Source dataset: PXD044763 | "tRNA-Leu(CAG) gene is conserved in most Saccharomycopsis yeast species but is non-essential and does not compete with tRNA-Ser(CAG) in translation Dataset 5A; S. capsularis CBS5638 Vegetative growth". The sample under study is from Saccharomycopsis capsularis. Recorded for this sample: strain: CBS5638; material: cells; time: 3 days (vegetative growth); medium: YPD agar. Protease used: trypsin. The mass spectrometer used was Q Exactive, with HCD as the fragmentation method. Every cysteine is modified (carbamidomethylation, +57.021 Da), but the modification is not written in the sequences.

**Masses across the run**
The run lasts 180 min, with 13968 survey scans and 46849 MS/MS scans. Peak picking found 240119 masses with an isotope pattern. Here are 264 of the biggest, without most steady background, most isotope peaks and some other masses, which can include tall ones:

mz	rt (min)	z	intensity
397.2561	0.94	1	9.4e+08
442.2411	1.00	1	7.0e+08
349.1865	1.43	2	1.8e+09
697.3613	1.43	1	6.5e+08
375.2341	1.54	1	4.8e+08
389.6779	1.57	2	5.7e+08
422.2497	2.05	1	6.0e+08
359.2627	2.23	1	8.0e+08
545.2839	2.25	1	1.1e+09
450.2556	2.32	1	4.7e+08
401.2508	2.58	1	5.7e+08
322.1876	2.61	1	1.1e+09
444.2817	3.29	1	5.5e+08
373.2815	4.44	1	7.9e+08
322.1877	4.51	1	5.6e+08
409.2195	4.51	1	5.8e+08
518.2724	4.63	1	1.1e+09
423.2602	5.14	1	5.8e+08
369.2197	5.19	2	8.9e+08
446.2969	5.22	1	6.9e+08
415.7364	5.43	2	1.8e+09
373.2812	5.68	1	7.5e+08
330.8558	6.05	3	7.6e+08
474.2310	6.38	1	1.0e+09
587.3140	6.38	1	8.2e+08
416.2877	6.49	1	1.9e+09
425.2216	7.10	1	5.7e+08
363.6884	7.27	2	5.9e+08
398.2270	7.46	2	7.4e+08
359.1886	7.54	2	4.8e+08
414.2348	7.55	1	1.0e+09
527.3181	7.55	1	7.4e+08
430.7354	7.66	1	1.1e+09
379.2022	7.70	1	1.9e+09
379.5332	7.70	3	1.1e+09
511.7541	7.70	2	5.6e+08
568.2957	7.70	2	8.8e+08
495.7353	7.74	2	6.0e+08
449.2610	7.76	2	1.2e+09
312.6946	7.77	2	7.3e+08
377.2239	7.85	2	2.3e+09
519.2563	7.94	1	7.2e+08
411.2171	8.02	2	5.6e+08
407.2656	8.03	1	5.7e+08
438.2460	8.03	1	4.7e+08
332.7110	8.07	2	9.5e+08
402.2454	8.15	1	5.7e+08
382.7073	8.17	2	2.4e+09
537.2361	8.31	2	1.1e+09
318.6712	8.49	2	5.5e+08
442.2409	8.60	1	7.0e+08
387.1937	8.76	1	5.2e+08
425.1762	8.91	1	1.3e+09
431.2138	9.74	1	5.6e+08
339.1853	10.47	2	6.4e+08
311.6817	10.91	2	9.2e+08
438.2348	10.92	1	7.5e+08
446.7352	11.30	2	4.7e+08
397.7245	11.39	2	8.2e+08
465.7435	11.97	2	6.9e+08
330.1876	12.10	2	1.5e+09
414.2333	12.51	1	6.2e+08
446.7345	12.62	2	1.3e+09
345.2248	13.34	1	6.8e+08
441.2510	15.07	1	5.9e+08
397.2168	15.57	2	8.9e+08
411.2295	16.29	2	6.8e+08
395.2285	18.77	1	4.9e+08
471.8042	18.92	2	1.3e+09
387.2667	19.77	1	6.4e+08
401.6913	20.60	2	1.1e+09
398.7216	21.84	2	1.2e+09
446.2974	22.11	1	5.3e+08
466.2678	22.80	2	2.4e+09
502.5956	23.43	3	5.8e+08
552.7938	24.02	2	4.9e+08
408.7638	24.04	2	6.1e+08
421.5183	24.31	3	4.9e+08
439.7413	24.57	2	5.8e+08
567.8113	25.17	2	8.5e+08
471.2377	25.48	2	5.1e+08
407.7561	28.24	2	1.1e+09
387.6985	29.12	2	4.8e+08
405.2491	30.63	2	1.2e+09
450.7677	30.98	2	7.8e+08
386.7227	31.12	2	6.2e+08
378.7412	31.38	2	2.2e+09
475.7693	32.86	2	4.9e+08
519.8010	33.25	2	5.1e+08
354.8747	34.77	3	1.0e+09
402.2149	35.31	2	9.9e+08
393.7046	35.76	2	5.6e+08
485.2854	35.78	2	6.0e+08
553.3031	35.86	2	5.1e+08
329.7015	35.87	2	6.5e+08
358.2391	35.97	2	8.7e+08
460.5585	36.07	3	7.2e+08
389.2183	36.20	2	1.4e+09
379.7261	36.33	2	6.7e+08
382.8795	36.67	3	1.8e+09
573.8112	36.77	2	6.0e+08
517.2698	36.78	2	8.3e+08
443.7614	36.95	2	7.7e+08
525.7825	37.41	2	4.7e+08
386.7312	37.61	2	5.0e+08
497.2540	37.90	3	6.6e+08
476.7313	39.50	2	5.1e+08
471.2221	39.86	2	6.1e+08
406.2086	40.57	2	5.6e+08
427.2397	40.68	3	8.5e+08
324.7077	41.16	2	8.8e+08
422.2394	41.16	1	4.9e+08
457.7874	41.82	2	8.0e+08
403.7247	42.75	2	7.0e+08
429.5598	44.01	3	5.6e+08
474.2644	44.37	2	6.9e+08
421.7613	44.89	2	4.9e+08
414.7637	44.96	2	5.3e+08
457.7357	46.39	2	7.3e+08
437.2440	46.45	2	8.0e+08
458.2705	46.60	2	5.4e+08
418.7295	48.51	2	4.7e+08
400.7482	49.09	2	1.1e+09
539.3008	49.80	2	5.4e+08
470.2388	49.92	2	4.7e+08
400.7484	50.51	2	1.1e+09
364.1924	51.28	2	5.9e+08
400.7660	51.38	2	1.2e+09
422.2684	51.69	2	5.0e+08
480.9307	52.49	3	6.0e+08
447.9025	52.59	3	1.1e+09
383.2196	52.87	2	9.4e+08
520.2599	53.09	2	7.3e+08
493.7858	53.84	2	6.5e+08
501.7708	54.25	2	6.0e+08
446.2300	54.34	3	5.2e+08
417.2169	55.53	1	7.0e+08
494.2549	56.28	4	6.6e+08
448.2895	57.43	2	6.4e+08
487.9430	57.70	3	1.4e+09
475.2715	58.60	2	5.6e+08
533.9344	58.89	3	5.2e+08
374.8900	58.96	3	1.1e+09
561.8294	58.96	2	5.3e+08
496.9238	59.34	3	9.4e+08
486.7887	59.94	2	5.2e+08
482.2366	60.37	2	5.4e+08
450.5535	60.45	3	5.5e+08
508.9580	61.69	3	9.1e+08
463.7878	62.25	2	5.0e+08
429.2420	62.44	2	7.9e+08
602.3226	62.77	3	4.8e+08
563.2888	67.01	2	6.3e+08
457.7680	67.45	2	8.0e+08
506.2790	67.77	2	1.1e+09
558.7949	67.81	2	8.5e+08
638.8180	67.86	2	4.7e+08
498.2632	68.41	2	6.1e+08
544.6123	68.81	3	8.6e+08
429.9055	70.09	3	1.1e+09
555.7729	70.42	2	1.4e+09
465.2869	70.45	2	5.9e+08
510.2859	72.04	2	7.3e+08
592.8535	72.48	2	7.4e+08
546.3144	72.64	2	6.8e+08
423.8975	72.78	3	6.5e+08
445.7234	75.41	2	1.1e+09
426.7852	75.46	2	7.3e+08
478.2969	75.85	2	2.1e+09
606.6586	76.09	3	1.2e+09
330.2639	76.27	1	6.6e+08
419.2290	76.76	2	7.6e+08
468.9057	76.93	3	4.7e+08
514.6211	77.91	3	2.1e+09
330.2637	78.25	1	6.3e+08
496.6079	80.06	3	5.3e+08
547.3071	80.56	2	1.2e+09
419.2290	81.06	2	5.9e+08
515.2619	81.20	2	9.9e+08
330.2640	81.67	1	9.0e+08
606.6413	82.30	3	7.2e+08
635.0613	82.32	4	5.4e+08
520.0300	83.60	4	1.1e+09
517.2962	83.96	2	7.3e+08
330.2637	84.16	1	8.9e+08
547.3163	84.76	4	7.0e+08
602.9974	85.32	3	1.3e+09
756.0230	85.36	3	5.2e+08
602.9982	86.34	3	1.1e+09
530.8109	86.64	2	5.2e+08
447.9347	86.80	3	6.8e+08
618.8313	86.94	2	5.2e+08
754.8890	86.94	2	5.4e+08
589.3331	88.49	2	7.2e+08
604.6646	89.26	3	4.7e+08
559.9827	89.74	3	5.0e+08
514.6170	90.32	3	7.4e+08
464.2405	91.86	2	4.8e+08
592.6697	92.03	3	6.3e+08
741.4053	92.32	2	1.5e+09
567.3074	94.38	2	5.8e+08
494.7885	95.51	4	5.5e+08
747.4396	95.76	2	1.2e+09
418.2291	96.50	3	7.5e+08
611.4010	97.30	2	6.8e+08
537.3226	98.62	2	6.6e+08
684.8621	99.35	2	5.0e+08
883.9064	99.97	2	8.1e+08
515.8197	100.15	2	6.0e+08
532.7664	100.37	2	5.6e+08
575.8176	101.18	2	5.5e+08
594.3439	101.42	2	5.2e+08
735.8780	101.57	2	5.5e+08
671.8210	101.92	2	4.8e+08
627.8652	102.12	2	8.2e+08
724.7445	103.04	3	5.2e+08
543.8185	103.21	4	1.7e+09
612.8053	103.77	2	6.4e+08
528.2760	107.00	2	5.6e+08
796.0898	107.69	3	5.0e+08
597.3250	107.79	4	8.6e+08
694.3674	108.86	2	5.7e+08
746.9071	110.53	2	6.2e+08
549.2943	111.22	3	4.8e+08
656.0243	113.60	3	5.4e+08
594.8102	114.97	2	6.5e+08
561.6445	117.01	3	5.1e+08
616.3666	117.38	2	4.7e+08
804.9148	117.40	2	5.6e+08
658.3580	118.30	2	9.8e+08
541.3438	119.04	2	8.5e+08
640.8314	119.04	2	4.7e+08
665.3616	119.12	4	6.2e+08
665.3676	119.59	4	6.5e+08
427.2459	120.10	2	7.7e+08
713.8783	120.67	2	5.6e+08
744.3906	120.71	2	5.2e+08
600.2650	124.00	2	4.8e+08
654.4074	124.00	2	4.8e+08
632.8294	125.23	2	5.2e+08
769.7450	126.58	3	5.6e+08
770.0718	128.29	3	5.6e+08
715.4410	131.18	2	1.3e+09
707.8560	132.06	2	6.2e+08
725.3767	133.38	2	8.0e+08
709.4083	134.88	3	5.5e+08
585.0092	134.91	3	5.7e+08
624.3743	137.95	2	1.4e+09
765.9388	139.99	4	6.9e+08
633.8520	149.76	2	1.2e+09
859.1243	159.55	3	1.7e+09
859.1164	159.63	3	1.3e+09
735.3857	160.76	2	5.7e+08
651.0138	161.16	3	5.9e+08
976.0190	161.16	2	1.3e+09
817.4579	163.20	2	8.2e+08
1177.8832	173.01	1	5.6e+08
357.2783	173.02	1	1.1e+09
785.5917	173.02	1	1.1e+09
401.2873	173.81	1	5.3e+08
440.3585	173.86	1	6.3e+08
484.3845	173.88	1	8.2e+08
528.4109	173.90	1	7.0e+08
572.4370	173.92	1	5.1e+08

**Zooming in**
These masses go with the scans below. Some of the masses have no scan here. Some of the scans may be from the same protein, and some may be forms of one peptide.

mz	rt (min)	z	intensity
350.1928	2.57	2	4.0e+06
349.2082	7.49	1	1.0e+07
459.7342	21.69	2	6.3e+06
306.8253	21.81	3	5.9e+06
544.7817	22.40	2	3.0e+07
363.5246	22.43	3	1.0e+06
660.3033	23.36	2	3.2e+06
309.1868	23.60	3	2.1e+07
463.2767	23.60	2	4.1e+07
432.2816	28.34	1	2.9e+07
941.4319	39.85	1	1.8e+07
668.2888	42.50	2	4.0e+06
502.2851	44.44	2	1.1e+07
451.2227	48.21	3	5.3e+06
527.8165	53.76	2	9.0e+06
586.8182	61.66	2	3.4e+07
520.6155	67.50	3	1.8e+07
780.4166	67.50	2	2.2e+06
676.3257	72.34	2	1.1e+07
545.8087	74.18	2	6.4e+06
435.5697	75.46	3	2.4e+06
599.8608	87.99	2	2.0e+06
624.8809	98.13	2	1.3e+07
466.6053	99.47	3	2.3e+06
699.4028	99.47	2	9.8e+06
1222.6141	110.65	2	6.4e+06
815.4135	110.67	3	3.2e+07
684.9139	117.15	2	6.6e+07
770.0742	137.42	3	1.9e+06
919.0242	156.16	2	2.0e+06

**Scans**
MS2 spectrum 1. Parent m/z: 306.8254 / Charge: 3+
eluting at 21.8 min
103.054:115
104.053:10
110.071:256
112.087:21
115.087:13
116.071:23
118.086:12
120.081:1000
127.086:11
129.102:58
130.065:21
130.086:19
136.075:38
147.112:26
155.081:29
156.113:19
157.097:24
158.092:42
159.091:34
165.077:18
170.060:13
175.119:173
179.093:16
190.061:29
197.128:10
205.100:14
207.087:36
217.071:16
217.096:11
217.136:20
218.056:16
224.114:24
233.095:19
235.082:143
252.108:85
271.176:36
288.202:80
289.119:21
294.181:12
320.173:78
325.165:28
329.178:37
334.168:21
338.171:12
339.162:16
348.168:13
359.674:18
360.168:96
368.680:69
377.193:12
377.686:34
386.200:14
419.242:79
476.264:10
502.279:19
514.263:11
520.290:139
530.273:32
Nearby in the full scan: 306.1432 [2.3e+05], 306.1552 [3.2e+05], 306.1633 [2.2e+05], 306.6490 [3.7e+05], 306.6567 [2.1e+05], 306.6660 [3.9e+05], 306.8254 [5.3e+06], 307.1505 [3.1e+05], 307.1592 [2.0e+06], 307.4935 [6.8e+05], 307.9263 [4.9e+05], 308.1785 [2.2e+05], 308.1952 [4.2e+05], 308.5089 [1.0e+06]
Ions assigned: y1 +R at 175.119, y2 +I at 288.202, y3 +M at 419.242, y4 +T at 520.290, y5++ +H at 329.178, y6++ +N at 386.200, y1-NH3 at 158.092, y2-NH3 at 271.176, y4-H2O at 502.279, y5-H2O++ at 320.173, y6-H2O++ at 377.193, y6-NH3++ at 377.686, TM-CO internal at 205.100, NH-CO internal at 224.114, TM internal at 233.095, NH internal at 252.108, imm M at 104.053, imm H at 110.071, imm R-NH3 at 112.087, imm F at 120.081
Top candidate: FNHTMIR
Estimated confidence: 0.99
Source protein: Lactoylglutathione lyase (DASC09_017040, A0AAV5QIX8, Saccharomycopsis crataegensis)

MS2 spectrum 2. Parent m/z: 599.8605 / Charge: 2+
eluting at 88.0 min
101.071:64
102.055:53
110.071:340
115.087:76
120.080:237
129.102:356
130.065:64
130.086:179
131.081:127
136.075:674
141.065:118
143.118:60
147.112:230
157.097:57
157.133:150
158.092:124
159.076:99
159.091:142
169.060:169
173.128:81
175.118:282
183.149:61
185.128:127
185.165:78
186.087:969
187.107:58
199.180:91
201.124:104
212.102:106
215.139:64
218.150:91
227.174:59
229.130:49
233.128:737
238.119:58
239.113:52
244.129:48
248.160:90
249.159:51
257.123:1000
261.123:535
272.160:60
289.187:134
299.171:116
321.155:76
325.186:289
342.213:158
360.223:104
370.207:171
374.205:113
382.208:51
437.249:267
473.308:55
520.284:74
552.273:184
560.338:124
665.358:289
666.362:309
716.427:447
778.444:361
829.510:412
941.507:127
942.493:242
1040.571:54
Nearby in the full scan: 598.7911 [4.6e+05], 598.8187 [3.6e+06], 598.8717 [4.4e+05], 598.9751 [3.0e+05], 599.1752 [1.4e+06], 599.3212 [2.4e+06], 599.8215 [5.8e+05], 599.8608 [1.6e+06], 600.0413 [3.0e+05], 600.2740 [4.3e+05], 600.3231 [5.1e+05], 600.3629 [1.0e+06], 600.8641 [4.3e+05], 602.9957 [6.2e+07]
Ions assigned: y1 +K at 147.112, y2 +A at 218.150, y3 +A at 289.187, y4 +A at 360.223, y5 +L at 473.308, y6 +S at 560.338, y8 +GV at 716.427, y9 +L at 829.510, b2 +AN at 186.087, b3 +A at 257.123, b4 +I at 370.207, y1-H2O at 129.102, y1-NH3 at 130.086, y2-NH3 at 201.124, y3-NH3 at 272.160, y4-H2O at 342.213, b2-NH3 at 169.060, b3-H2O at 239.113, a2 at 158.092, a3 at 229.130, GVS internal at 244.129, NAI internal at 299.171
Top candidate: ANAILGVSLAAAK
Estimated confidence: 0.99
Source protein: phosphopyruvate hydratase (DASC09_020680, A0AAV5QIS0, Saccharomycopsis crataegensis)

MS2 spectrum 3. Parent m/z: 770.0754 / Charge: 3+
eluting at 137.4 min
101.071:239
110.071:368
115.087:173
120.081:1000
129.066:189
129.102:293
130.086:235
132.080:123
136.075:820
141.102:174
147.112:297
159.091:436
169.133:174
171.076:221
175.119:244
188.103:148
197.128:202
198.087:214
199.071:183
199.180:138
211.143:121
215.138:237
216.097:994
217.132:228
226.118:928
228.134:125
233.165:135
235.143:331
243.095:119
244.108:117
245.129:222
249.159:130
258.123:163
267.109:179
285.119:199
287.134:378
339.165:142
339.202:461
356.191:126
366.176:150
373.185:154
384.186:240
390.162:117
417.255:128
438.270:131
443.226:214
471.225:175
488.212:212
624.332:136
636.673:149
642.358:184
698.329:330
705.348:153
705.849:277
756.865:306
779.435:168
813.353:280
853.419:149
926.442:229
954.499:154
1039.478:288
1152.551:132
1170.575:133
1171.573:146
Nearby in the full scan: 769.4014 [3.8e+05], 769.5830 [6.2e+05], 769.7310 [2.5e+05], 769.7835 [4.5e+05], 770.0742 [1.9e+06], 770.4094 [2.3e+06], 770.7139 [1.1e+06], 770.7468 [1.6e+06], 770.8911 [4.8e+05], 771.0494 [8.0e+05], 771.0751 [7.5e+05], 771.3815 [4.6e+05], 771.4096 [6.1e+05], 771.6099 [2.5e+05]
Ions assigned: y1 +R at 175.119, y8 at 698.329, y9 +N(+0.98) at 813.353, y10 +L at 926.442, b11++ at 642.358, PFQ internal at 373.185, imm Q at 101.071, imm H at 110.071, imm F at 120.081, imm Y at 136.075
Top candidate: KPYVLPVPFQNVLN(+0.98)GGSHAGGR
Estimated confidence: 0.50
Alternatives: something unlisted (confidence 0.50)
Source protein: phosphopyruvate hydratase (DASC09_020680, A0AAV5QIS0, Saccharomycopsis crataegensis), if the peptide is right

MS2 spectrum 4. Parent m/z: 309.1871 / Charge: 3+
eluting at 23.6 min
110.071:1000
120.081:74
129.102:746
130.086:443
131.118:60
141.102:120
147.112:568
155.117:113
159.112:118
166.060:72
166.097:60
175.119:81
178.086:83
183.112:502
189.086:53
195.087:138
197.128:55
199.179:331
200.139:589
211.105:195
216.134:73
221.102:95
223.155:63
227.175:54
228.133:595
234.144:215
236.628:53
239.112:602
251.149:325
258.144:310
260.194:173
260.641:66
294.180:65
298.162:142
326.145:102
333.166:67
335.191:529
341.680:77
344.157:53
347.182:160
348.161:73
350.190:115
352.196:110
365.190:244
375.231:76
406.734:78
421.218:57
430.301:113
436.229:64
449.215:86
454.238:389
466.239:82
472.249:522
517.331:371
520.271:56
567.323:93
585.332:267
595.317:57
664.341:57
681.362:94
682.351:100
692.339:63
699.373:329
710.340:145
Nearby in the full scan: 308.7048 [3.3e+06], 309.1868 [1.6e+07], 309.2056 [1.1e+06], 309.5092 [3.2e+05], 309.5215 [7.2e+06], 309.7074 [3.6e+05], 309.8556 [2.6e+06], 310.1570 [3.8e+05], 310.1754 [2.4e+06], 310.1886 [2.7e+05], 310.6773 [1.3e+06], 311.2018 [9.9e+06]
Ions assigned: y1 +K at 147.112, y2 +S at 234.144, y3 +T at 335.191, y4 +H at 472.249, y4++ at 236.628, y5 +I at 585.332, y6 +N at 699.373, y6++ at 350.190, y7++ +L at 406.734, b2 +IL at 227.175, y1-H2O at 129.102, y1-NH3 at 130.086, y2-H2O at 216.134, y4-H2O at 454.238, y5-H2O at 567.323, y6-H2O at 681.362, y6-NH3 at 682.351, y6-NH3++ at 341.680, a2 at 199.179, TS internal at 189.086, LN-CO internal at 200.139, HT-H2O internal at 221.102, IH-CO internal at 223.155, LN internal at 228.133, HT internal at 239.112, IH internal at 251.149, HTS internal at 326.145, IHT internal at 352.196, NIH internal at 365.190, NIHT internal at 466.239, imm H at 110.071
Top candidate: ILNIHTSK
Estimated confidence: 0.99
Source protein: 26S proteasome regulatory subunit 4 homolog (DASC09_026960, A0AAV5QLB6, Saccharomycopsis crataegensis)

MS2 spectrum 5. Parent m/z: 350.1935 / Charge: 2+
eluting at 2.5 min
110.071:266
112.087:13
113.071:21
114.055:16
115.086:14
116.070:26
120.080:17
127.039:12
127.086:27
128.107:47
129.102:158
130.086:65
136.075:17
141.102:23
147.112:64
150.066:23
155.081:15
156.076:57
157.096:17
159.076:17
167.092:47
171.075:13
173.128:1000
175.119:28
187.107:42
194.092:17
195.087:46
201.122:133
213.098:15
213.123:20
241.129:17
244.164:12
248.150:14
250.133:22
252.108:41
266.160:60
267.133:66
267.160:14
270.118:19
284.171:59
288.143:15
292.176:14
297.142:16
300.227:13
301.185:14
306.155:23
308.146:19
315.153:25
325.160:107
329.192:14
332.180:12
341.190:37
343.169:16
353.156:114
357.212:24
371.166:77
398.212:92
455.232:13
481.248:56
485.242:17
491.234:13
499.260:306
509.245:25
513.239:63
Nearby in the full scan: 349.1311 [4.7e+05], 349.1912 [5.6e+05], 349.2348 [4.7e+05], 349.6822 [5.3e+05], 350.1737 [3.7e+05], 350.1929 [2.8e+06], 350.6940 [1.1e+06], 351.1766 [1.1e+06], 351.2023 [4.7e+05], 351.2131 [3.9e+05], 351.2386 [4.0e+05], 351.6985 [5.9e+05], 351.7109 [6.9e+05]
Ions assigned: y1 +K at 147.112, y2 +H at 284.171, y3 +G at 341.190, y4 +G at 398.212, y5 +T at 499.260, y5++ at 250.133, b2 +SL at 201.122, y1-H2O at 129.102, y1-NH3 at 130.086, y2-H2O at 266.160, y5-H2O at 481.248, y5-H2O++ at 241.129, a2 at 173.128, TG internal at 159.076, GH-CO internal at 167.092, GH internal at 195.087, GGH internal at 252.108, TGGH internal at 353.156, imm H at 110.071
Top candidate: SLTGGHK
Estimated confidence: 0.80
Alternatives: something unlisted (confidence 0.20)
Source protein: RuvB-like helicase (DASC09_017890, A0AAV5QIB0, Saccharomycopsis crataegensis), if the peptide is right

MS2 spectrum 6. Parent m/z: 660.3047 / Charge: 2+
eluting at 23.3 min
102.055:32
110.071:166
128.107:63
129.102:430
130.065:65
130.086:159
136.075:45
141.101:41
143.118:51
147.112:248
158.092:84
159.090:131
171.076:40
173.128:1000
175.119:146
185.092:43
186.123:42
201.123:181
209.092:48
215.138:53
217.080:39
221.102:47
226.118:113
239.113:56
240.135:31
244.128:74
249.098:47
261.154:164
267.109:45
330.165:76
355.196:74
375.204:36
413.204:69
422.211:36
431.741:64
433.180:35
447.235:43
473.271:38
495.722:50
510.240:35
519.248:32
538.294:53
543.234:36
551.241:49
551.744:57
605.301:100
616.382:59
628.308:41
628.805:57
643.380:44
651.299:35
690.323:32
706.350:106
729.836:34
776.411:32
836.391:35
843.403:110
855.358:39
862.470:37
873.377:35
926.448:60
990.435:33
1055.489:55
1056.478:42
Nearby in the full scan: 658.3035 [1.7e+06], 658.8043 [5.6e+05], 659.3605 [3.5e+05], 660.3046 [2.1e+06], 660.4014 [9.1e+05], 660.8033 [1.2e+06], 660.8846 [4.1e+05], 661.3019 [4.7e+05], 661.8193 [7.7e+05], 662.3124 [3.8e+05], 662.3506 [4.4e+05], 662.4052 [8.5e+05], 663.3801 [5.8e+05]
Ions assigned: y1 +K at 147.112, y2 +N at 261.154, y3 +W at 447.235, y5 +GT at 605.301, y6 +T at 706.350, y7 +H at 843.403, y7++ at 422.211, y8 +M(+15.99) at 990.435, y8++ at 495.722, b2 +SI at 201.123, b3 +E at 330.165, b8 at 873.377, y1-H2O at 129.102, y1-NH3 at 130.086, y2-NH3 at 244.128, y7-H2O++ at 413.204, y8-CH4SO at 926.448, y9-CH4SO at 1055.489, y9-H2O++ at 551.241, b8-H2O at 855.358, a2 at 173.128, prec-CH4SO++ at 628.308, prec-H2O++ at 651.299, HT-H2O internal at 221.102, HT internal at 239.113, imm E at 102.055, imm H at 110.071, imm W at 159.090, y9-H2O++ isotope at 551.744, prec-CH4SO++ isotope at 628.805
Top candidate: SIEM(+15.99)HTGTWNK
Estimated confidence: 0.99
Source protein: 2-oxoglutarate reductase (DASC09_017610, A0AAV5QID5, Saccharomycopsis crataegensis)

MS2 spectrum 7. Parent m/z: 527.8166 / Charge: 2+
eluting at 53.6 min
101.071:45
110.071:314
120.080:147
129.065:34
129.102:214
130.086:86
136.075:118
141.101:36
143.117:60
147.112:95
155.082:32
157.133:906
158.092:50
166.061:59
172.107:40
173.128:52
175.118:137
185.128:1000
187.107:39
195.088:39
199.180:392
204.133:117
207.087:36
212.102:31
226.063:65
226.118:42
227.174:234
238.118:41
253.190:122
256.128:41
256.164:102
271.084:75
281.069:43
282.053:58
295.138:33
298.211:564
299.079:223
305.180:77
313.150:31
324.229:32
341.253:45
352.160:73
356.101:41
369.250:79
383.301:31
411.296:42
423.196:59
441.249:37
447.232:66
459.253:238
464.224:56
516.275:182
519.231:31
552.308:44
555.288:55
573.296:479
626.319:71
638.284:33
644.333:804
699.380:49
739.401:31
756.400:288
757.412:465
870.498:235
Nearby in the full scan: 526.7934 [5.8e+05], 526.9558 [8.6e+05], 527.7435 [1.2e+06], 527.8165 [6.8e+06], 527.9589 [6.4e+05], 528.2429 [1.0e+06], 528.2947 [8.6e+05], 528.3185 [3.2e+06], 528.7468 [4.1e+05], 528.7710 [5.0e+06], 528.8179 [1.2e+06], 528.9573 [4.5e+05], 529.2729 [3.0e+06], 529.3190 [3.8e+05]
Ions assigned: y1 +K at 147.112, y2 +G at 204.133, y3 +T at 305.180, y5 +PG at 459.253, y6 +G at 516.275, y7 +G at 573.296, y8 +A at 644.333, y9 +L at 757.412, y10 +L at 870.498, b2 +AI at 185.128, b3 +L at 298.211, b4 +L at 411.296, y1-H2O at 129.102, y1-NH3 at 130.086, y2-NH3 at 187.107, y7-H2O at 555.288, y8-H2O at 626.319, y9-H2O at 739.401, a2 at 157.133, a4 at 383.301, AG-CO internal at 101.071, AG internal at 129.065, GP internal at 155.082, IL-CO internal at 199.180, GGP internal at 212.102, IL internal at 227.174, PGT-H2O internal at 238.118, PGT internal at 256.128, GPGT internal at 313.150
Top candidate: AILLAGGPGTGK
Estimated confidence: 0.99
Source protein: RuvB-like helicase (DASC09_033060, A0AAV5QMP4, Saccharomycopsis crataegensis)

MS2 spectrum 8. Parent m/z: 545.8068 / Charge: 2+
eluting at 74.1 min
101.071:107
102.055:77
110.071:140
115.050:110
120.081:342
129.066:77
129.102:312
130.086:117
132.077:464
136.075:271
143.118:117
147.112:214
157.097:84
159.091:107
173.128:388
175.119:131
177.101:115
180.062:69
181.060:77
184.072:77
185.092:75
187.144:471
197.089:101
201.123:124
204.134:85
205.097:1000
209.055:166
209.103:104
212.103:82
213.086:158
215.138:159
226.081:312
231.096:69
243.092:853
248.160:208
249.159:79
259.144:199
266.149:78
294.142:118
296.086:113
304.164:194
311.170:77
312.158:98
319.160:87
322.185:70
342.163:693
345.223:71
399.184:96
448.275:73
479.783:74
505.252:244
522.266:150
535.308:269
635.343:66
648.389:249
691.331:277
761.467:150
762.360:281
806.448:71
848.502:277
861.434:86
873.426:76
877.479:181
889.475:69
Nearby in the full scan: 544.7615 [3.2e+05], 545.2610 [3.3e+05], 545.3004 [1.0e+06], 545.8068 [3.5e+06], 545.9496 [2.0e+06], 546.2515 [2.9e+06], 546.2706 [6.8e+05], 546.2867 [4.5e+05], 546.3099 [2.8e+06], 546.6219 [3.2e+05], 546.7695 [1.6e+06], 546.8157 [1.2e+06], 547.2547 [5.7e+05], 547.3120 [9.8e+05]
Ions assigned: nothing assigned
Top candidate: none found

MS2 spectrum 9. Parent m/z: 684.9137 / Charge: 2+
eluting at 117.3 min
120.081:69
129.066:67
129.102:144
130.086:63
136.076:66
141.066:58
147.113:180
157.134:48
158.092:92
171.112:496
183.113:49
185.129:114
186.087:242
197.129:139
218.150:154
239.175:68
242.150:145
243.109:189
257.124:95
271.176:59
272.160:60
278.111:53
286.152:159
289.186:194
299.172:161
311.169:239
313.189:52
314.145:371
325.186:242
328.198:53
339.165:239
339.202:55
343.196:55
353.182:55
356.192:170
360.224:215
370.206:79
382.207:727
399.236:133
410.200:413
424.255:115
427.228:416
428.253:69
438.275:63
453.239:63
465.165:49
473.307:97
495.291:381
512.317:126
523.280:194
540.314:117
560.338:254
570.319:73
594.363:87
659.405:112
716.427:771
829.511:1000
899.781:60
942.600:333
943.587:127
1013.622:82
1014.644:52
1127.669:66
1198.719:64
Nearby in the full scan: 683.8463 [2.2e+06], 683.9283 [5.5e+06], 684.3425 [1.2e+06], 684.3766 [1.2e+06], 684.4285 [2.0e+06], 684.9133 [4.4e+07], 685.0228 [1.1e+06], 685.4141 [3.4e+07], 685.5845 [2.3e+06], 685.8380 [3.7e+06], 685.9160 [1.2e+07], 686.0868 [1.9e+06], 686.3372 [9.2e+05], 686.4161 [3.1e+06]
Against scan 2, this peptide measures about 170.11 Da heavier. Shared peaks include that scan's y1, y2, y3, y4, y5, y6, y8 and y9. Moved by the same mass: that scan's b2 to 356.192 (b4 here), b3 to 427.228 (b5 here), b4 to 540.314 (b6 here).
Ions assigned: y1 +K at 147.113, y2 +A at 218.150, y3 +A at 289.186, y4 +A at 360.224, y5 +L at 473.307, y6 +S at 560.338, y7 +V at 659.405, y8 +G at 716.427, y9 +L at 829.511, y10 +I at 942.600, y11 +A at 1013.622, y12 +N at 1127.669, y13 +A at 1198.719, b2 +LG at 171.112, b3 +A at 242.150, b4 +N at 356.192, b5 +A at 427.228, b6 +I at 540.314, y1-H2O at 129.102, y1-NH3 at 130.086, y3-H2O at 271.176, y3-NH3 at 272.160, y4-NH3 at 343.196, b4-NH3 at 339.165, b5-NH3 at 410.200, b6-NH3 at 523.280, a4 at 328.198, a5 at 399.236, a6 at 512.317, GA internal at 129.066, AI-CO internal at 157.134, AN-CO internal at 158.092, AI internal at 185.129, AN internal at 186.087, GAN internal at 243.109, ANA internal at 257.124, NAI internal at 299.172, GANA internal at 314.145, ANAI internal at 370.206
Top candidate: LGANAILGVSLAAAK
Estimated confidence: 0.99
Source protein: phosphopyruvate hydratase (DASC09_020680, A0AAV5QIS0, Saccharomycopsis crataegensis)

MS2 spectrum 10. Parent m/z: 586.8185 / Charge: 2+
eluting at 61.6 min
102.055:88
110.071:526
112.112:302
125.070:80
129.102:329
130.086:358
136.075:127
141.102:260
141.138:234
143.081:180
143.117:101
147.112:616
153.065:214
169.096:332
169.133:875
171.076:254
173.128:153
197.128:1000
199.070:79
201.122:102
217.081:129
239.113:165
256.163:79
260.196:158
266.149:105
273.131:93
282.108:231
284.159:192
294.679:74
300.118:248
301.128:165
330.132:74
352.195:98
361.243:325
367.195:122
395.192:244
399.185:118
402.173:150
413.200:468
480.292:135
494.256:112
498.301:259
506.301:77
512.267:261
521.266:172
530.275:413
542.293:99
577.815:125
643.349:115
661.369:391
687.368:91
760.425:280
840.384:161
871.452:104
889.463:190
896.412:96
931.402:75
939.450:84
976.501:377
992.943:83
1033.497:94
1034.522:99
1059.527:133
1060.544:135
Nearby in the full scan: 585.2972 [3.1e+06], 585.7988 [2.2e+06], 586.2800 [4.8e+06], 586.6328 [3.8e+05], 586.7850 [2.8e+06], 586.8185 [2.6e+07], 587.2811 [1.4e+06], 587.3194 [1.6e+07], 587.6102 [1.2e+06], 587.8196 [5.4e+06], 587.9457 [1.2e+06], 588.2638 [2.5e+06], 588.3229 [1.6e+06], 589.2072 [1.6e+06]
Ions assigned: nothing assigned
Top candidate: unknown

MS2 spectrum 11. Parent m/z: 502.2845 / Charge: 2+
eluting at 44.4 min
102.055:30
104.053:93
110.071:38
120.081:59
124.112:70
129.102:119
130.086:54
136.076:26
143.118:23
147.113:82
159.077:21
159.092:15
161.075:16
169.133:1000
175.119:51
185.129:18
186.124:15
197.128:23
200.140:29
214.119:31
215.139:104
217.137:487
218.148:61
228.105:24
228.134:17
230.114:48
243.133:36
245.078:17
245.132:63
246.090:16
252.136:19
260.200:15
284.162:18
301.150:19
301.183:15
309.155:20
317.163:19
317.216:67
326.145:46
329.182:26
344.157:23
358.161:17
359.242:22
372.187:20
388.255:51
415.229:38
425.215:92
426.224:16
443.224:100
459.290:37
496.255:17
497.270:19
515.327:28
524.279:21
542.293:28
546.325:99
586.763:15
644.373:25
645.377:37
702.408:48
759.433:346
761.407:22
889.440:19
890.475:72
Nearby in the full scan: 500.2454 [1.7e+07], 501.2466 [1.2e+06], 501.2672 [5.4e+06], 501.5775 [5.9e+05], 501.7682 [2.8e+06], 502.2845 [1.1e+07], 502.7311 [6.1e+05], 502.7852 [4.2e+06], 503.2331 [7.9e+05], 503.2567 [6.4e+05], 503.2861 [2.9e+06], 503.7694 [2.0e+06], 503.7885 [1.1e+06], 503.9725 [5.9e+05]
Ions assigned: y1 +K at 147.113, y2 +A at 218.148, y3 +V at 317.216, y4 +A at 388.255, y5 +A at 459.290, y6 +S at 546.325, y8 +GV at 702.408, y9 +G at 759.433, y10 +M at 890.475, b2 +LM at 245.132, y1-H2O at 129.102, y1-NH3 at 130.086, y2-H2O at 200.140, a2 at 217.137, GGV internal at 214.119, SAA internal at 230.114, MGG internal at 246.090, GGVS internal at 301.150, VSAA internal at 329.182, imm M at 104.053
Top candidate: LMGGVSAAVAK
Estimated confidence: 0.99
Source protein: ADP/ATP translocase (DASC09_022960, A0AAV5QJW1, Saccharomycopsis crataegensis)

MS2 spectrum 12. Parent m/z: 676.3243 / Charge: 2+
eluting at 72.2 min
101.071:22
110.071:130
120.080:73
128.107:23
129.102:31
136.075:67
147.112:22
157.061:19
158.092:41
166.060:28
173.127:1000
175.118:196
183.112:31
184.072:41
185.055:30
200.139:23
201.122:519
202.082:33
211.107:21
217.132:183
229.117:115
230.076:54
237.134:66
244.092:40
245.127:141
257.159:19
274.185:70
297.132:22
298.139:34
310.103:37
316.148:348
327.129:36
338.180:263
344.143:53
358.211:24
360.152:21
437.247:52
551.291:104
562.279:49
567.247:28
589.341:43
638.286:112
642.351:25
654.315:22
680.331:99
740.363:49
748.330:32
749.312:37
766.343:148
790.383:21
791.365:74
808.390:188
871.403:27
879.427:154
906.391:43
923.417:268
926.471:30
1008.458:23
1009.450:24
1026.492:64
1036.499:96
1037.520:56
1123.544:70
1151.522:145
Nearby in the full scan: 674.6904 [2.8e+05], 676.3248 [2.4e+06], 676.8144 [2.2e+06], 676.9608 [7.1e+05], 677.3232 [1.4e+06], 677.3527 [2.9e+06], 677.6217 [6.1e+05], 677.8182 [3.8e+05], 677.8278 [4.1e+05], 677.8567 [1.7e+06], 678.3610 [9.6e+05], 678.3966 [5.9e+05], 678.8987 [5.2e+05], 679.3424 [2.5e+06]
Ions assigned: y1 +R at 175.118, y2 +V at 274.185, y3 +Y at 437.247, y4 +N at 551.291, y5 +E at 680.331, y6 +Q at 808.390, y7 +D at 923.417, y8 +L at 1036.499, y9 +D at 1151.522, b2 +SL at 201.122, b3 +D at 316.148, y1-NH3 at 158.092, y2-NH3 at 257.159, y6-H2O at 790.383, y6-NH3 at 791.365, y7-NH3 at 906.391, b2-H2O at 183.112, b3-H2O at 298.139, a2 at 173.127, LD internal at 229.117, DQ internal at 244.092, DLD internal at 344.143, imm Q at 101.071, imm Y at 136.075
Top candidate: SLDLDQENYVR
Estimated confidence: 0.99
Source protein: 2-oxoglutarate reductase (DASC09_017610, A0AAV5QID5, Saccharomycopsis crataegensis)

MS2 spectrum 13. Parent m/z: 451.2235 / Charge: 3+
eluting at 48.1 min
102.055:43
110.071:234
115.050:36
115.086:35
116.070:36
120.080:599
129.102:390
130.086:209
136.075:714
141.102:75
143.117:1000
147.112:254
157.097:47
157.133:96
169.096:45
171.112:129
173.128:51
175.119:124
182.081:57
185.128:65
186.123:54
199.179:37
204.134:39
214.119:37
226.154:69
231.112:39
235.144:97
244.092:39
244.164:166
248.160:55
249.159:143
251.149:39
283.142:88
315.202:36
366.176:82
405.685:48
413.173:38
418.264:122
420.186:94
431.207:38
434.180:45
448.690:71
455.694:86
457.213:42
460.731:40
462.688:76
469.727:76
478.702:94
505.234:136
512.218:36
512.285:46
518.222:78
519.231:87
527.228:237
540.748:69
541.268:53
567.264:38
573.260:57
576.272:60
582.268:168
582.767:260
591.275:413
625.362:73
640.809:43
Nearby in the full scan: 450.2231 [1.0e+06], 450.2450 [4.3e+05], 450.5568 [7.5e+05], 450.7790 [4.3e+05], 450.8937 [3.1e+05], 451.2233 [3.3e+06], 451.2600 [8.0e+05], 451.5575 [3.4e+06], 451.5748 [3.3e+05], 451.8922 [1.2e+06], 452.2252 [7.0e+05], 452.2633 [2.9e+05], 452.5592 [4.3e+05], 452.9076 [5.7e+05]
Ions assigned: y1 +K at 147.112, y2 +P at 244.164, y3 +A at 315.202, y13++ at 591.275, y14++ +V at 640.809, b2 +AV at 171.112, y1-H2O at 129.102, y1-NH3 at 130.086, y2-H2O at 226.154, y13-H2O++ at 582.268, y13-NH3++ at 582.767, a2 at 143.117, VGG internal at 214.119
Top candidate: AVGGEVGASSALAPK plus a calcium ion in place of two protons (+37.947 Da), site not determined
Estimated confidence: 0.40
Alternatives: something unlisted (confidence 0.60)
Source protein: L15 (DASC09_050750, A0AAV5QS56, Saccharomycopsis crataegensis), if the peptide is right

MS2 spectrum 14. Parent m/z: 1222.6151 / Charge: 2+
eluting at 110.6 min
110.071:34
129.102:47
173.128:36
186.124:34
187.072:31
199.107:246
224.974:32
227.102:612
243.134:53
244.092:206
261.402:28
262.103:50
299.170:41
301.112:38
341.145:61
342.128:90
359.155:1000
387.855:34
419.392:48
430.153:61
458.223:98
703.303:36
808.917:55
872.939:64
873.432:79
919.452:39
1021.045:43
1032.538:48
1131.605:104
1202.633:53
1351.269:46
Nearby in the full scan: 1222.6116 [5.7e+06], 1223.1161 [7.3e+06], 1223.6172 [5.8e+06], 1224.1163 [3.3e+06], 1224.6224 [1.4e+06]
Ions assigned: y2 +EN at 262.103, y3 +P at 359.155, y4 +V at 458.223, b9 at 919.452, b10 +I at 1032.538, b11 +V at 1131.605, b12 +A at 1202.633, b17++ at 872.939, y2-H2O at 244.092, y3-H2O at 341.145, y3-NH3 at 342.128, GK internal at 186.124, PE-CO internal at 199.107, PE internal at 227.102, EI internal at 243.134, AIN internal at 299.170, NEG internal at 301.112, NEGE internal at 430.153, imm H at 110.071
Top candidate: VDGKPAHDVIVAINEGEIEVPEN
Estimated confidence: 0.90
Source protein: L15 (DASC09_050750, A0AAV5QS56, Saccharomycopsis crataegensis)

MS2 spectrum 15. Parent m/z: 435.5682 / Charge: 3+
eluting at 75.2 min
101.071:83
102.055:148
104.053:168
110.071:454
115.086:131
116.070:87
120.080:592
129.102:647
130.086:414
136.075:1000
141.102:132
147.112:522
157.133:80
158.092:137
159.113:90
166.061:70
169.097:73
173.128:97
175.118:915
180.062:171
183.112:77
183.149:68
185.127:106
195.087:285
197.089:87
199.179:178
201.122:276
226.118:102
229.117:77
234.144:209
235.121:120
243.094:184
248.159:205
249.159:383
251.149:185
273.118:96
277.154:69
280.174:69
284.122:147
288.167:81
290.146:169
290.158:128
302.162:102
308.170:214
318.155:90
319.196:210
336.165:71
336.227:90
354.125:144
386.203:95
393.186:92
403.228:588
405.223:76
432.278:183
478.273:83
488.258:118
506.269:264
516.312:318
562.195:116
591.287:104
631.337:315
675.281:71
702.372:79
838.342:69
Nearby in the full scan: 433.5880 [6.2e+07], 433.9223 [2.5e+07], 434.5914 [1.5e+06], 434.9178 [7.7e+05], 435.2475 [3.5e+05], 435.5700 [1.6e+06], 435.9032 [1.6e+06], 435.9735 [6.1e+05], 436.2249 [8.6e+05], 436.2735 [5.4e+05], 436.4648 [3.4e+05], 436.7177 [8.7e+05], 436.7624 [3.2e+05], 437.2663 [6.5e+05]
Ions assigned: y1 +R at 175.118, y2 +D at 290.146, y3 +L at 403.228, y4 +L at 516.312, y5 +D at 631.337, y6 +A at 702.372, b3 +TPH at 336.165, b4 +G at 393.186, b5 +L at 506.269, b6++ +P at 302.162, y1-NH3 at 158.092, y2-NH3 at 273.118, y3-NH3 at 386.203, b3-H2O at 318.155, b5-H2O at 488.258, a3 at 308.170, a5 at 478.273, PAD internal at 284.122, PHGL internal at 405.223, imm H at 110.071
Top candidate: TPHGLPADLLDR
Estimated confidence: 0.99
Source protein: RuvB-like helicase (DASC09_017890, A0AAV5QIB0, Saccharomycopsis crataegensis)

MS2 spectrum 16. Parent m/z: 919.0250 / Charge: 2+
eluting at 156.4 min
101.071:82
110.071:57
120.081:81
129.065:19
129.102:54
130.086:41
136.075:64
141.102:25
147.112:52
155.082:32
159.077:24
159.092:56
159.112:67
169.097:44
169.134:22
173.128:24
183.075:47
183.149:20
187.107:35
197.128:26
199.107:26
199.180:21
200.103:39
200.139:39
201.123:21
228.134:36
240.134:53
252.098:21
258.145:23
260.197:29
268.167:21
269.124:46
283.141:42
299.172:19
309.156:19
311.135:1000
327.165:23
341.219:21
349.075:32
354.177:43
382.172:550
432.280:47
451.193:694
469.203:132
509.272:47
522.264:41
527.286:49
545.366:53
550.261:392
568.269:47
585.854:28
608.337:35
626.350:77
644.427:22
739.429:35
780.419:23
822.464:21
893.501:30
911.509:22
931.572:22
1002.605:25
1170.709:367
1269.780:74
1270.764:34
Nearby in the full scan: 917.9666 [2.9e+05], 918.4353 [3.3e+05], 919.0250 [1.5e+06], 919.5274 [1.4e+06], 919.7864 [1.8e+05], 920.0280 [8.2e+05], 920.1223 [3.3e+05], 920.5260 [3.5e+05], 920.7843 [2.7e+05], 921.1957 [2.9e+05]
Ions assigned: y1 +K at 147.112, y2 +L at 260.197, y4 +TA at 432.280, y5 +I at 545.366, y6 +V at 644.427, y9 +SSL at 931.572, y10 +A at 1002.605, y12 +PA at 1170.709, y12++ at 585.854, y13 +V at 1269.780, b2 +(-17.03)-QA at 183.075, b3 +Q at 311.135, b4 +A at 382.172, b5 +S at 469.203, b6 +V at 568.269, y1-H2O at 129.102, y1-NH3 at 130.086, b5-H2O at 451.193, b6-H2O at 550.261, a2 at 155.082, a3 at 283.141, a4 at 354.177, PA-CO internal at 141.102, AS internal at 159.077, SV-CO internal at 159.112, PA internal at 169.097, VP-CO internal at 169.134, SL-CO internal at 173.128, SV internal at 187.107, VP internal at 197.128, AQ internal at 200.103, SL internal at 201.123, PAA internal at 240.134, ASV internal at 258.145, VPA internal at 268.167, PAAS internal at 327.165, imm Q at 101.071
Top candidate: (-17.03)-QAQASVVPAASSLVITALK
Estimated confidence: 0.99
Source protein: L15 (DASC09_050750, A0AAV5QS56, Saccharomycopsis crataegensis)

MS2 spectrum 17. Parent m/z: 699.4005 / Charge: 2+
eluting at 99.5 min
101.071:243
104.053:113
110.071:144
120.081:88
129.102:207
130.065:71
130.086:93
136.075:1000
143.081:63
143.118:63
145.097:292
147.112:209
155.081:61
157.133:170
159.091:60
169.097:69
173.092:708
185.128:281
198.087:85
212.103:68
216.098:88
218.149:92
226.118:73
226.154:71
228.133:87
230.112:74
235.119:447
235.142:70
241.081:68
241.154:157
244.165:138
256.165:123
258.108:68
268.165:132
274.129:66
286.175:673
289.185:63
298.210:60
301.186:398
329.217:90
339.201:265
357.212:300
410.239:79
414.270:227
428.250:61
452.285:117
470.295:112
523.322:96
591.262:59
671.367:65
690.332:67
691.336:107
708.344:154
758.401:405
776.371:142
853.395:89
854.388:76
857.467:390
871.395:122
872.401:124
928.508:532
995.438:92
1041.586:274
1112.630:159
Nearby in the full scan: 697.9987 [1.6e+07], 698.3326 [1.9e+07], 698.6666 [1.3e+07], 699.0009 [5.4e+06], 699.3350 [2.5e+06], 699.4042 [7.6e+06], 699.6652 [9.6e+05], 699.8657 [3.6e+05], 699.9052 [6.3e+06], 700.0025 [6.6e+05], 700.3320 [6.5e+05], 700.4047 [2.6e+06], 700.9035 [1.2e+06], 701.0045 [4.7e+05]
Ions assigned: y1 +K at 147.112, y2 +P at 244.165, y3 +G at 301.186, y4 +L at 414.270, y6 +QE at 671.367, y7 +S at 758.401, y8 +V at 857.467, y9 +A at 928.508, y10 +L at 1041.586, y11 +A at 1112.630, b2 +TA at 173.092, b3 +L at 286.175, b4 +A at 357.212, b5 +L at 470.295, y1-H2O at 129.102, y1-NH3 at 130.086, y2-H2O at 226.154, b2-H2O at 155.081, b3-H2O at 268.165, b4-H2O at 339.201, b5-H2O at 452.285, b6-H2O at 523.322, a2 at 145.097, a4 at 329.217, AL-CO internal at 157.133, AL internal at 185.128, SQ-H2O internal at 198.087, SQ internal at 216.098, QE-CO internal at 230.112, ALA internal at 256.165, QE internal at 258.108, LAL internal at 298.210, imm Q at 101.071
Top candidate: TALALAVSQELGPK
Estimated confidence: 0.99
Source protein: RuvB-like helicase (DASC09_033060, A0AAV5QMP4, Saccharomycopsis crataegensis)

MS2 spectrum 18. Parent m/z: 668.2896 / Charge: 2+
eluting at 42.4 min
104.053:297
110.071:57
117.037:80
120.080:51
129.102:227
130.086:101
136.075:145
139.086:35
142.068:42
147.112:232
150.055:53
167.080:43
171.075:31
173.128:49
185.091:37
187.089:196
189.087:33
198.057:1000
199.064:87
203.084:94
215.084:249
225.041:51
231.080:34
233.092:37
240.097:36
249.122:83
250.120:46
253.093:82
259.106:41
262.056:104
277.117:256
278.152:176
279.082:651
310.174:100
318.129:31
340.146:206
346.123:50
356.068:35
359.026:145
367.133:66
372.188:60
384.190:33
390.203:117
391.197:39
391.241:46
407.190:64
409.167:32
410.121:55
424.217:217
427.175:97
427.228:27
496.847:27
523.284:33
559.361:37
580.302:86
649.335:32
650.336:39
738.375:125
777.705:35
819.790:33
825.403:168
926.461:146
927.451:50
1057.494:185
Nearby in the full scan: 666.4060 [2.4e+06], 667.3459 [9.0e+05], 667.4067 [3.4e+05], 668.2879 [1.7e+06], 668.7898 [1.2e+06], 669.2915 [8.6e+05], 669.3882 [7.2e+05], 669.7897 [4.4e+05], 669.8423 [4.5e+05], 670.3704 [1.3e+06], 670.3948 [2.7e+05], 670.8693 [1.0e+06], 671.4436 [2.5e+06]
Ions assigned: y3 +KYN at 424.217, y4 +V at 523.284, y5 +G at 580.302, y7 +GT at 738.375, y8 +S at 825.403, y9 +T at 926.461, y10 +M at 1057.494, b2 +MM(+15.99) at 279.082, b3 +M at 410.121, y3-NH3 at 407.190, b2-CH4SO at 215.084, b3-CH4SO at 346.123, imm M at 104.053, imm Y at 136.075
Top candidate: MM(+15.99)MTSGTGVKYN
Estimated confidence: 0.75
Alternatives: M(+15.99)MMTSGTGVKYN (confidence 0.25)
The site of the modification is ambiguous.
Source protein: ADP/ATP translocase (DASC09_022960, A0AAV5QJW1, Saccharomycopsis crataegensis)

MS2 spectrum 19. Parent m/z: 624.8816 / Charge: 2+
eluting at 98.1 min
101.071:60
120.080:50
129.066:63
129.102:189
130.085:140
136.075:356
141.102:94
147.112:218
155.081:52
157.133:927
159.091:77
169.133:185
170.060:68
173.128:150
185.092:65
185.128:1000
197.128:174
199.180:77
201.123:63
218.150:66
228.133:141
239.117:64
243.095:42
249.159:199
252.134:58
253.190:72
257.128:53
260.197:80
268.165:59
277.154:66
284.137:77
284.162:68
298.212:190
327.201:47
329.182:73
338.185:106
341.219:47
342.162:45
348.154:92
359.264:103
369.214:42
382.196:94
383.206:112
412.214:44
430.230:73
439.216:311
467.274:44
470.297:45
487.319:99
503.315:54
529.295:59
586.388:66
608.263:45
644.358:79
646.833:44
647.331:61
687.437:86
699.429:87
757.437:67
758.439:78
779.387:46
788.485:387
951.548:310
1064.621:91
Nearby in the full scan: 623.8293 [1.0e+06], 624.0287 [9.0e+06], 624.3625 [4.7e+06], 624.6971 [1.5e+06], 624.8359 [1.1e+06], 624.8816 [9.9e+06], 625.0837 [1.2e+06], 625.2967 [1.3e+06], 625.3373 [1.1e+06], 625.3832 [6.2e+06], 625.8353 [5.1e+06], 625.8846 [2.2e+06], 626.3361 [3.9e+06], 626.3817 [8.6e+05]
Ions assigned: nothing assigned
Top candidate: unidentified

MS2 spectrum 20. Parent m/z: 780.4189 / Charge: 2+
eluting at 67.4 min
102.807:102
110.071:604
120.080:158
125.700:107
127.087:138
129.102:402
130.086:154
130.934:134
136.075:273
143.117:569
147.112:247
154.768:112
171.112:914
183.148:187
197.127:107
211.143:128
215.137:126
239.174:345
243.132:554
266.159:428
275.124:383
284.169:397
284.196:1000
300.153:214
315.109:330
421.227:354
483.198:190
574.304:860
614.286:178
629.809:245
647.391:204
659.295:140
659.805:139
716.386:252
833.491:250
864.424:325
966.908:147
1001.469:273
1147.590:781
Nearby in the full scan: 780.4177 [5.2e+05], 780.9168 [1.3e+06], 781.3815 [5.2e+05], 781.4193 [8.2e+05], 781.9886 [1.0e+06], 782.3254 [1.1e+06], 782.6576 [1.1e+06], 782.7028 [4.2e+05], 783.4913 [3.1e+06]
Ions assigned: y1 +K at 147.112, y2 +H at 284.169, y3 +H at 421.227, y5 +LL at 647.391, y7 +SV at 833.491, y10 +PGC at 1147.590, y10++ at 574.304, b2 +GL at 171.112, b3 +L at 284.196, y1-H2O at 129.102, y1-NH3 at 130.086, y2-H2O at 266.159, y11-H2O++ at 629.809, a2 at 143.117, LE-CO internal at 215.137, LE internal at 243.132, HH internal at 275.124, PGC internal at 315.109, imm H at 110.071
Top candidate: GLLEPGCSVLLHHK
Estimated confidence: 0.99
Source protein: 26S proteasome regulatory subunit 4 homolog (DASC09_026960, A0AAV5QLB6, Saccharomycopsis crataegensis)

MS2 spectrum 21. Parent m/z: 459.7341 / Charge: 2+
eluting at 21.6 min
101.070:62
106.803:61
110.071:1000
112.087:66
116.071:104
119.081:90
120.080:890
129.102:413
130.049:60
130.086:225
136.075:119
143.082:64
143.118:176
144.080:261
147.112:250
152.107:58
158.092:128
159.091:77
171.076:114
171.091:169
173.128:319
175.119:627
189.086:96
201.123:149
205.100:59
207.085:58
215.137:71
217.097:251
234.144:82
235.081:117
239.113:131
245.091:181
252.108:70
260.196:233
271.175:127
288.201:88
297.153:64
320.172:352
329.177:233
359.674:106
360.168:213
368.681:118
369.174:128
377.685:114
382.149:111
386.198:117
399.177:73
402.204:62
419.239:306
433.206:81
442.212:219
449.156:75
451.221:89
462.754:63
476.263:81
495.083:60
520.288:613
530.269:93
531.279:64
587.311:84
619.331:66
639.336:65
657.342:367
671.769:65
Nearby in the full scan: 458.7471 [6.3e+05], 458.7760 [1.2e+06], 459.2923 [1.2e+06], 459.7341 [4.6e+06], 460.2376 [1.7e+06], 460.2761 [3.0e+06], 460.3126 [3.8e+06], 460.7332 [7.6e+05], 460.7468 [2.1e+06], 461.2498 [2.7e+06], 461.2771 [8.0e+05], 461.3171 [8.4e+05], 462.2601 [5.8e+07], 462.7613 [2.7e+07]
The same neutral mass as scan 1, in a different charge state and at about the same time. Shared peaks include scan 1's y1, y2, y3, y4, y5++ and y6++.
Ions assigned: y1 +R at 175.119, y2 +I at 288.201, y3 +M at 419.239, y4 +T at 520.288, y5 +H at 657.342, y5++ at 329.177, y6++ +N at 386.198, b3 +FNH at 399.177, y1-NH3 at 158.092, y2-NH3 at 271.175, y5-H2O at 639.336, y5-H2O++ at 320.172, y6-NH3++ at 377.685, b2-NH3 at 245.091, b3-NH3 at 382.149, prec-NH3++ at 451.221, HT internal at 239.113, NH internal at 252.108, imm H at 110.071, imm R-NH3 at 112.087, imm F at 120.080
Top candidate: FNHTMIR
Estimated confidence: 0.98
Source protein: Lactoylglutathione lyase (DASC09_017040, A0AAV5QIX8, Saccharomycopsis crataegensis)

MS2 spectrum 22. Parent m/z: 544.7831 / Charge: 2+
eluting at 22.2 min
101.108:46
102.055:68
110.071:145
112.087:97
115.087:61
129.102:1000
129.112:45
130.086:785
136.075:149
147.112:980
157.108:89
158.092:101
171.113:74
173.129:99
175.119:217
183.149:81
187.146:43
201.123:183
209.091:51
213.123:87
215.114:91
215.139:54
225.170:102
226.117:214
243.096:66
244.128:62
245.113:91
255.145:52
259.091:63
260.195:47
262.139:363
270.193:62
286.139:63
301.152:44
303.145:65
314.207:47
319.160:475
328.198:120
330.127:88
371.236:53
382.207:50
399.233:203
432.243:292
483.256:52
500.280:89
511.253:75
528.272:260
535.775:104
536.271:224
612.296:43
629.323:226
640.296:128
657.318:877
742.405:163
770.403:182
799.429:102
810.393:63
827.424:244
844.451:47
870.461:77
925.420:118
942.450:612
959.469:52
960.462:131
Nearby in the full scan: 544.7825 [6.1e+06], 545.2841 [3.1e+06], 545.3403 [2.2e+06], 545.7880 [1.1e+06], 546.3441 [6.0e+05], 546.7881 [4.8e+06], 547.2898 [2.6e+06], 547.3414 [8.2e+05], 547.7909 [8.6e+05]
Ions assigned: y1 +K at 147.112, y2 +D at 262.139, y3 +G at 319.160, y4 +L at 432.243, b2 +RI at 270.193, b3 +E at 399.233, b4 +E at 528.272, b5 +E at 657.318, b6 +L at 770.403, b7 +G at 827.424, b8 +D at 942.450, y1-H2O at 129.102, y1-NH3 at 130.086, y2-H2O at 244.128, y2-NH3 at 245.113, y3-H2O at 301.152, b3-NH3 at 382.207, b4-NH3 at 511.253, b5-NH3 at 640.296, b7-NH3 at 810.393, b8-NH3 at 925.420, a1 at 129.112, a3 at 371.236, a4 at 500.280, a5 at 629.323, a6 at 742.405, a7 at 799.429, prec-H2O++ at 535.775, prec-NH3++ at 536.271, LG internal at 171.113, EE internal at 259.091, LGD internal at 286.139, imm K at 101.108, imm E at 102.055, imm R-NH3 at 112.087
Top candidate: RIEEELGDK
Estimated confidence: 0.99
Source protein: phosphopyruvate hydratase (DASC09_020680, A0AAV5QIS0, Saccharomycopsis crataegensis)

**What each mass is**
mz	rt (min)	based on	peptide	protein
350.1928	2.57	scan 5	SLTGGHK (uncertain)	RuvB-like helicase (A0AAV5QIB0), if the peptide is right
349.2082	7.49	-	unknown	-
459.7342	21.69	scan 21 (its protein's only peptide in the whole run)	FNHTMIR	Lactoylglutathione lyase (A0AAV5QIX8) (rests on one peptide)
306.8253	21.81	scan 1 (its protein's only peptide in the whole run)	FNHTMIR	Lactoylglutathione lyase (A0AAV5QIX8) (rests on one peptide)
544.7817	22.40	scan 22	RIEEELGDK	phosphopyruvate hydratase (A0AAV5QIS0)
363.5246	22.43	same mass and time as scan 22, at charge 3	RIEEELGDK	phosphopyruvate hydratase (A0AAV5QIS0)
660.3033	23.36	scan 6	SIEM(+15.99)HTGTWNK	2-oxoglutarate reductase (A0AAV5QID5)
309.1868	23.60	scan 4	ILNIHTSK	26S proteasome regulatory subunit 4 homolog (A0AAV5QLB6)
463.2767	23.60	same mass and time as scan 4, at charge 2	ILNIHTSK	26S proteasome regulatory subunit 4 homolog (A0AAV5QLB6)
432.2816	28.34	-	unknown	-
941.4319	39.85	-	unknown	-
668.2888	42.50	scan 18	MM(+15.99)MTSGTGVKYN (site uncertain)	ADP/ATP translocase (A0AAV5QJW1)
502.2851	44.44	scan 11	LMGGVSAAVAK	ADP/ATP translocase (A0AAV5QJW1)
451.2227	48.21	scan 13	AVGGEVGASSALAPK, carrying a calcium ion in place of two protons (+37.947 Da) at an undetermined site (only a guess)	L15 (A0AAV5QS56), if the peptide is right
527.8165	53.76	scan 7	AILLAGGPGTGK	RuvB-like helicase (A0AAV5QMP4)
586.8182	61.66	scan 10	unknown	-
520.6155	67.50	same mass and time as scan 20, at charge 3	GLLEPGCSVLLHHK	26S proteasome regulatory subunit 4 homolog (A0AAV5QLB6)
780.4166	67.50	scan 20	GLLEPGCSVLLHHK	26S proteasome regulatory subunit 4 homolog (A0AAV5QLB6)
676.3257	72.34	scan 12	SLDLDQENYVR	2-oxoglutarate reductase (A0AAV5QID5)
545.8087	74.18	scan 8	unknown	-
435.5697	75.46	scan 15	TPHGLPADLLDR	RuvB-like helicase (A0AAV5QIB0)
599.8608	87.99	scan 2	ANAILGVSLAAAK	phosphopyruvate hydratase (A0AAV5QIS0)
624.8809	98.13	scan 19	unknown	-
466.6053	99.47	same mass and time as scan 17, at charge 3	TALALAVSQELGPK	RuvB-like helicase (A0AAV5QMP4)
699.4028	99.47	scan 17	TALALAVSQELGPK	RuvB-like helicase (A0AAV5QMP4)
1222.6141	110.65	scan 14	VDGKPAHDVIVAINEGEIEVPEN	L15 (A0AAV5QS56)
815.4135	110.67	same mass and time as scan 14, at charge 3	VDGKPAHDVIVAINEGEIEVPEN	L15 (A0AAV5QS56)
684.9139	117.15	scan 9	LGANAILGVSLAAAK	phosphopyruvate hydratase (A0AAV5QIS0)
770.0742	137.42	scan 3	KPYVLPVPFQNVLN(+0.98)GGSHAGGR (uncertain)	phosphopyruvate hydratase (A0AAV5QIS0), if the peptide is right
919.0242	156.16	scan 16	(-17.03)-QAQASVVPAASSLVITALK	L15 (A0AAV5QS56)

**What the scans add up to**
- Scans 2, 9 and 22: 3 peptides of phosphopyruvate hydratase (DASC09_020680, A0AAV5QIS0, Saccharomycopsis crataegensis). These scans cover residues 106-120 and 414-422 of its 436 residues. Scan 3 may belong here too.
- Scans 4 and 20: 2 peptides of 26S proteasome regulatory subunit 4 homolog (DASC09_026960, A0AAV5QLB6, Saccharomycopsis crataegensis). These scans cover residues 141-154 and 363-370 of its 439 residues.
- Scans 6 and 12: 2 peptides of 2-oxoglutarate reductase (DASC09_017610, A0AAV5QID5, Saccharomycopsis crataegensis). These scans cover residues 176-186 and 387-397 of its 467 residues.
- Scans 7 and 17: 2 peptides of RuvB-like helicase (DASC09_033060, A0AAV5QMP4, Saccharomycopsis crataegensis). These scans cover residues 67-92 of its 456 residues.
- Scans 11 and 18: 2 peptides of ADP/ATP translocase (DASC09_022960, A0AAV5QJW1, Saccharomycopsis crataegensis). These scans cover residues 10-20 and 238-249 of its 301 residues.
- Scans 14 and 16: 2 peptides of L15 (DASC09_050750, A0AAV5QS56, Saccharomycopsis crataegensis). These scans cover residues 68-86 and 143-165 of its 165 residues. Scan 13 may belong here too.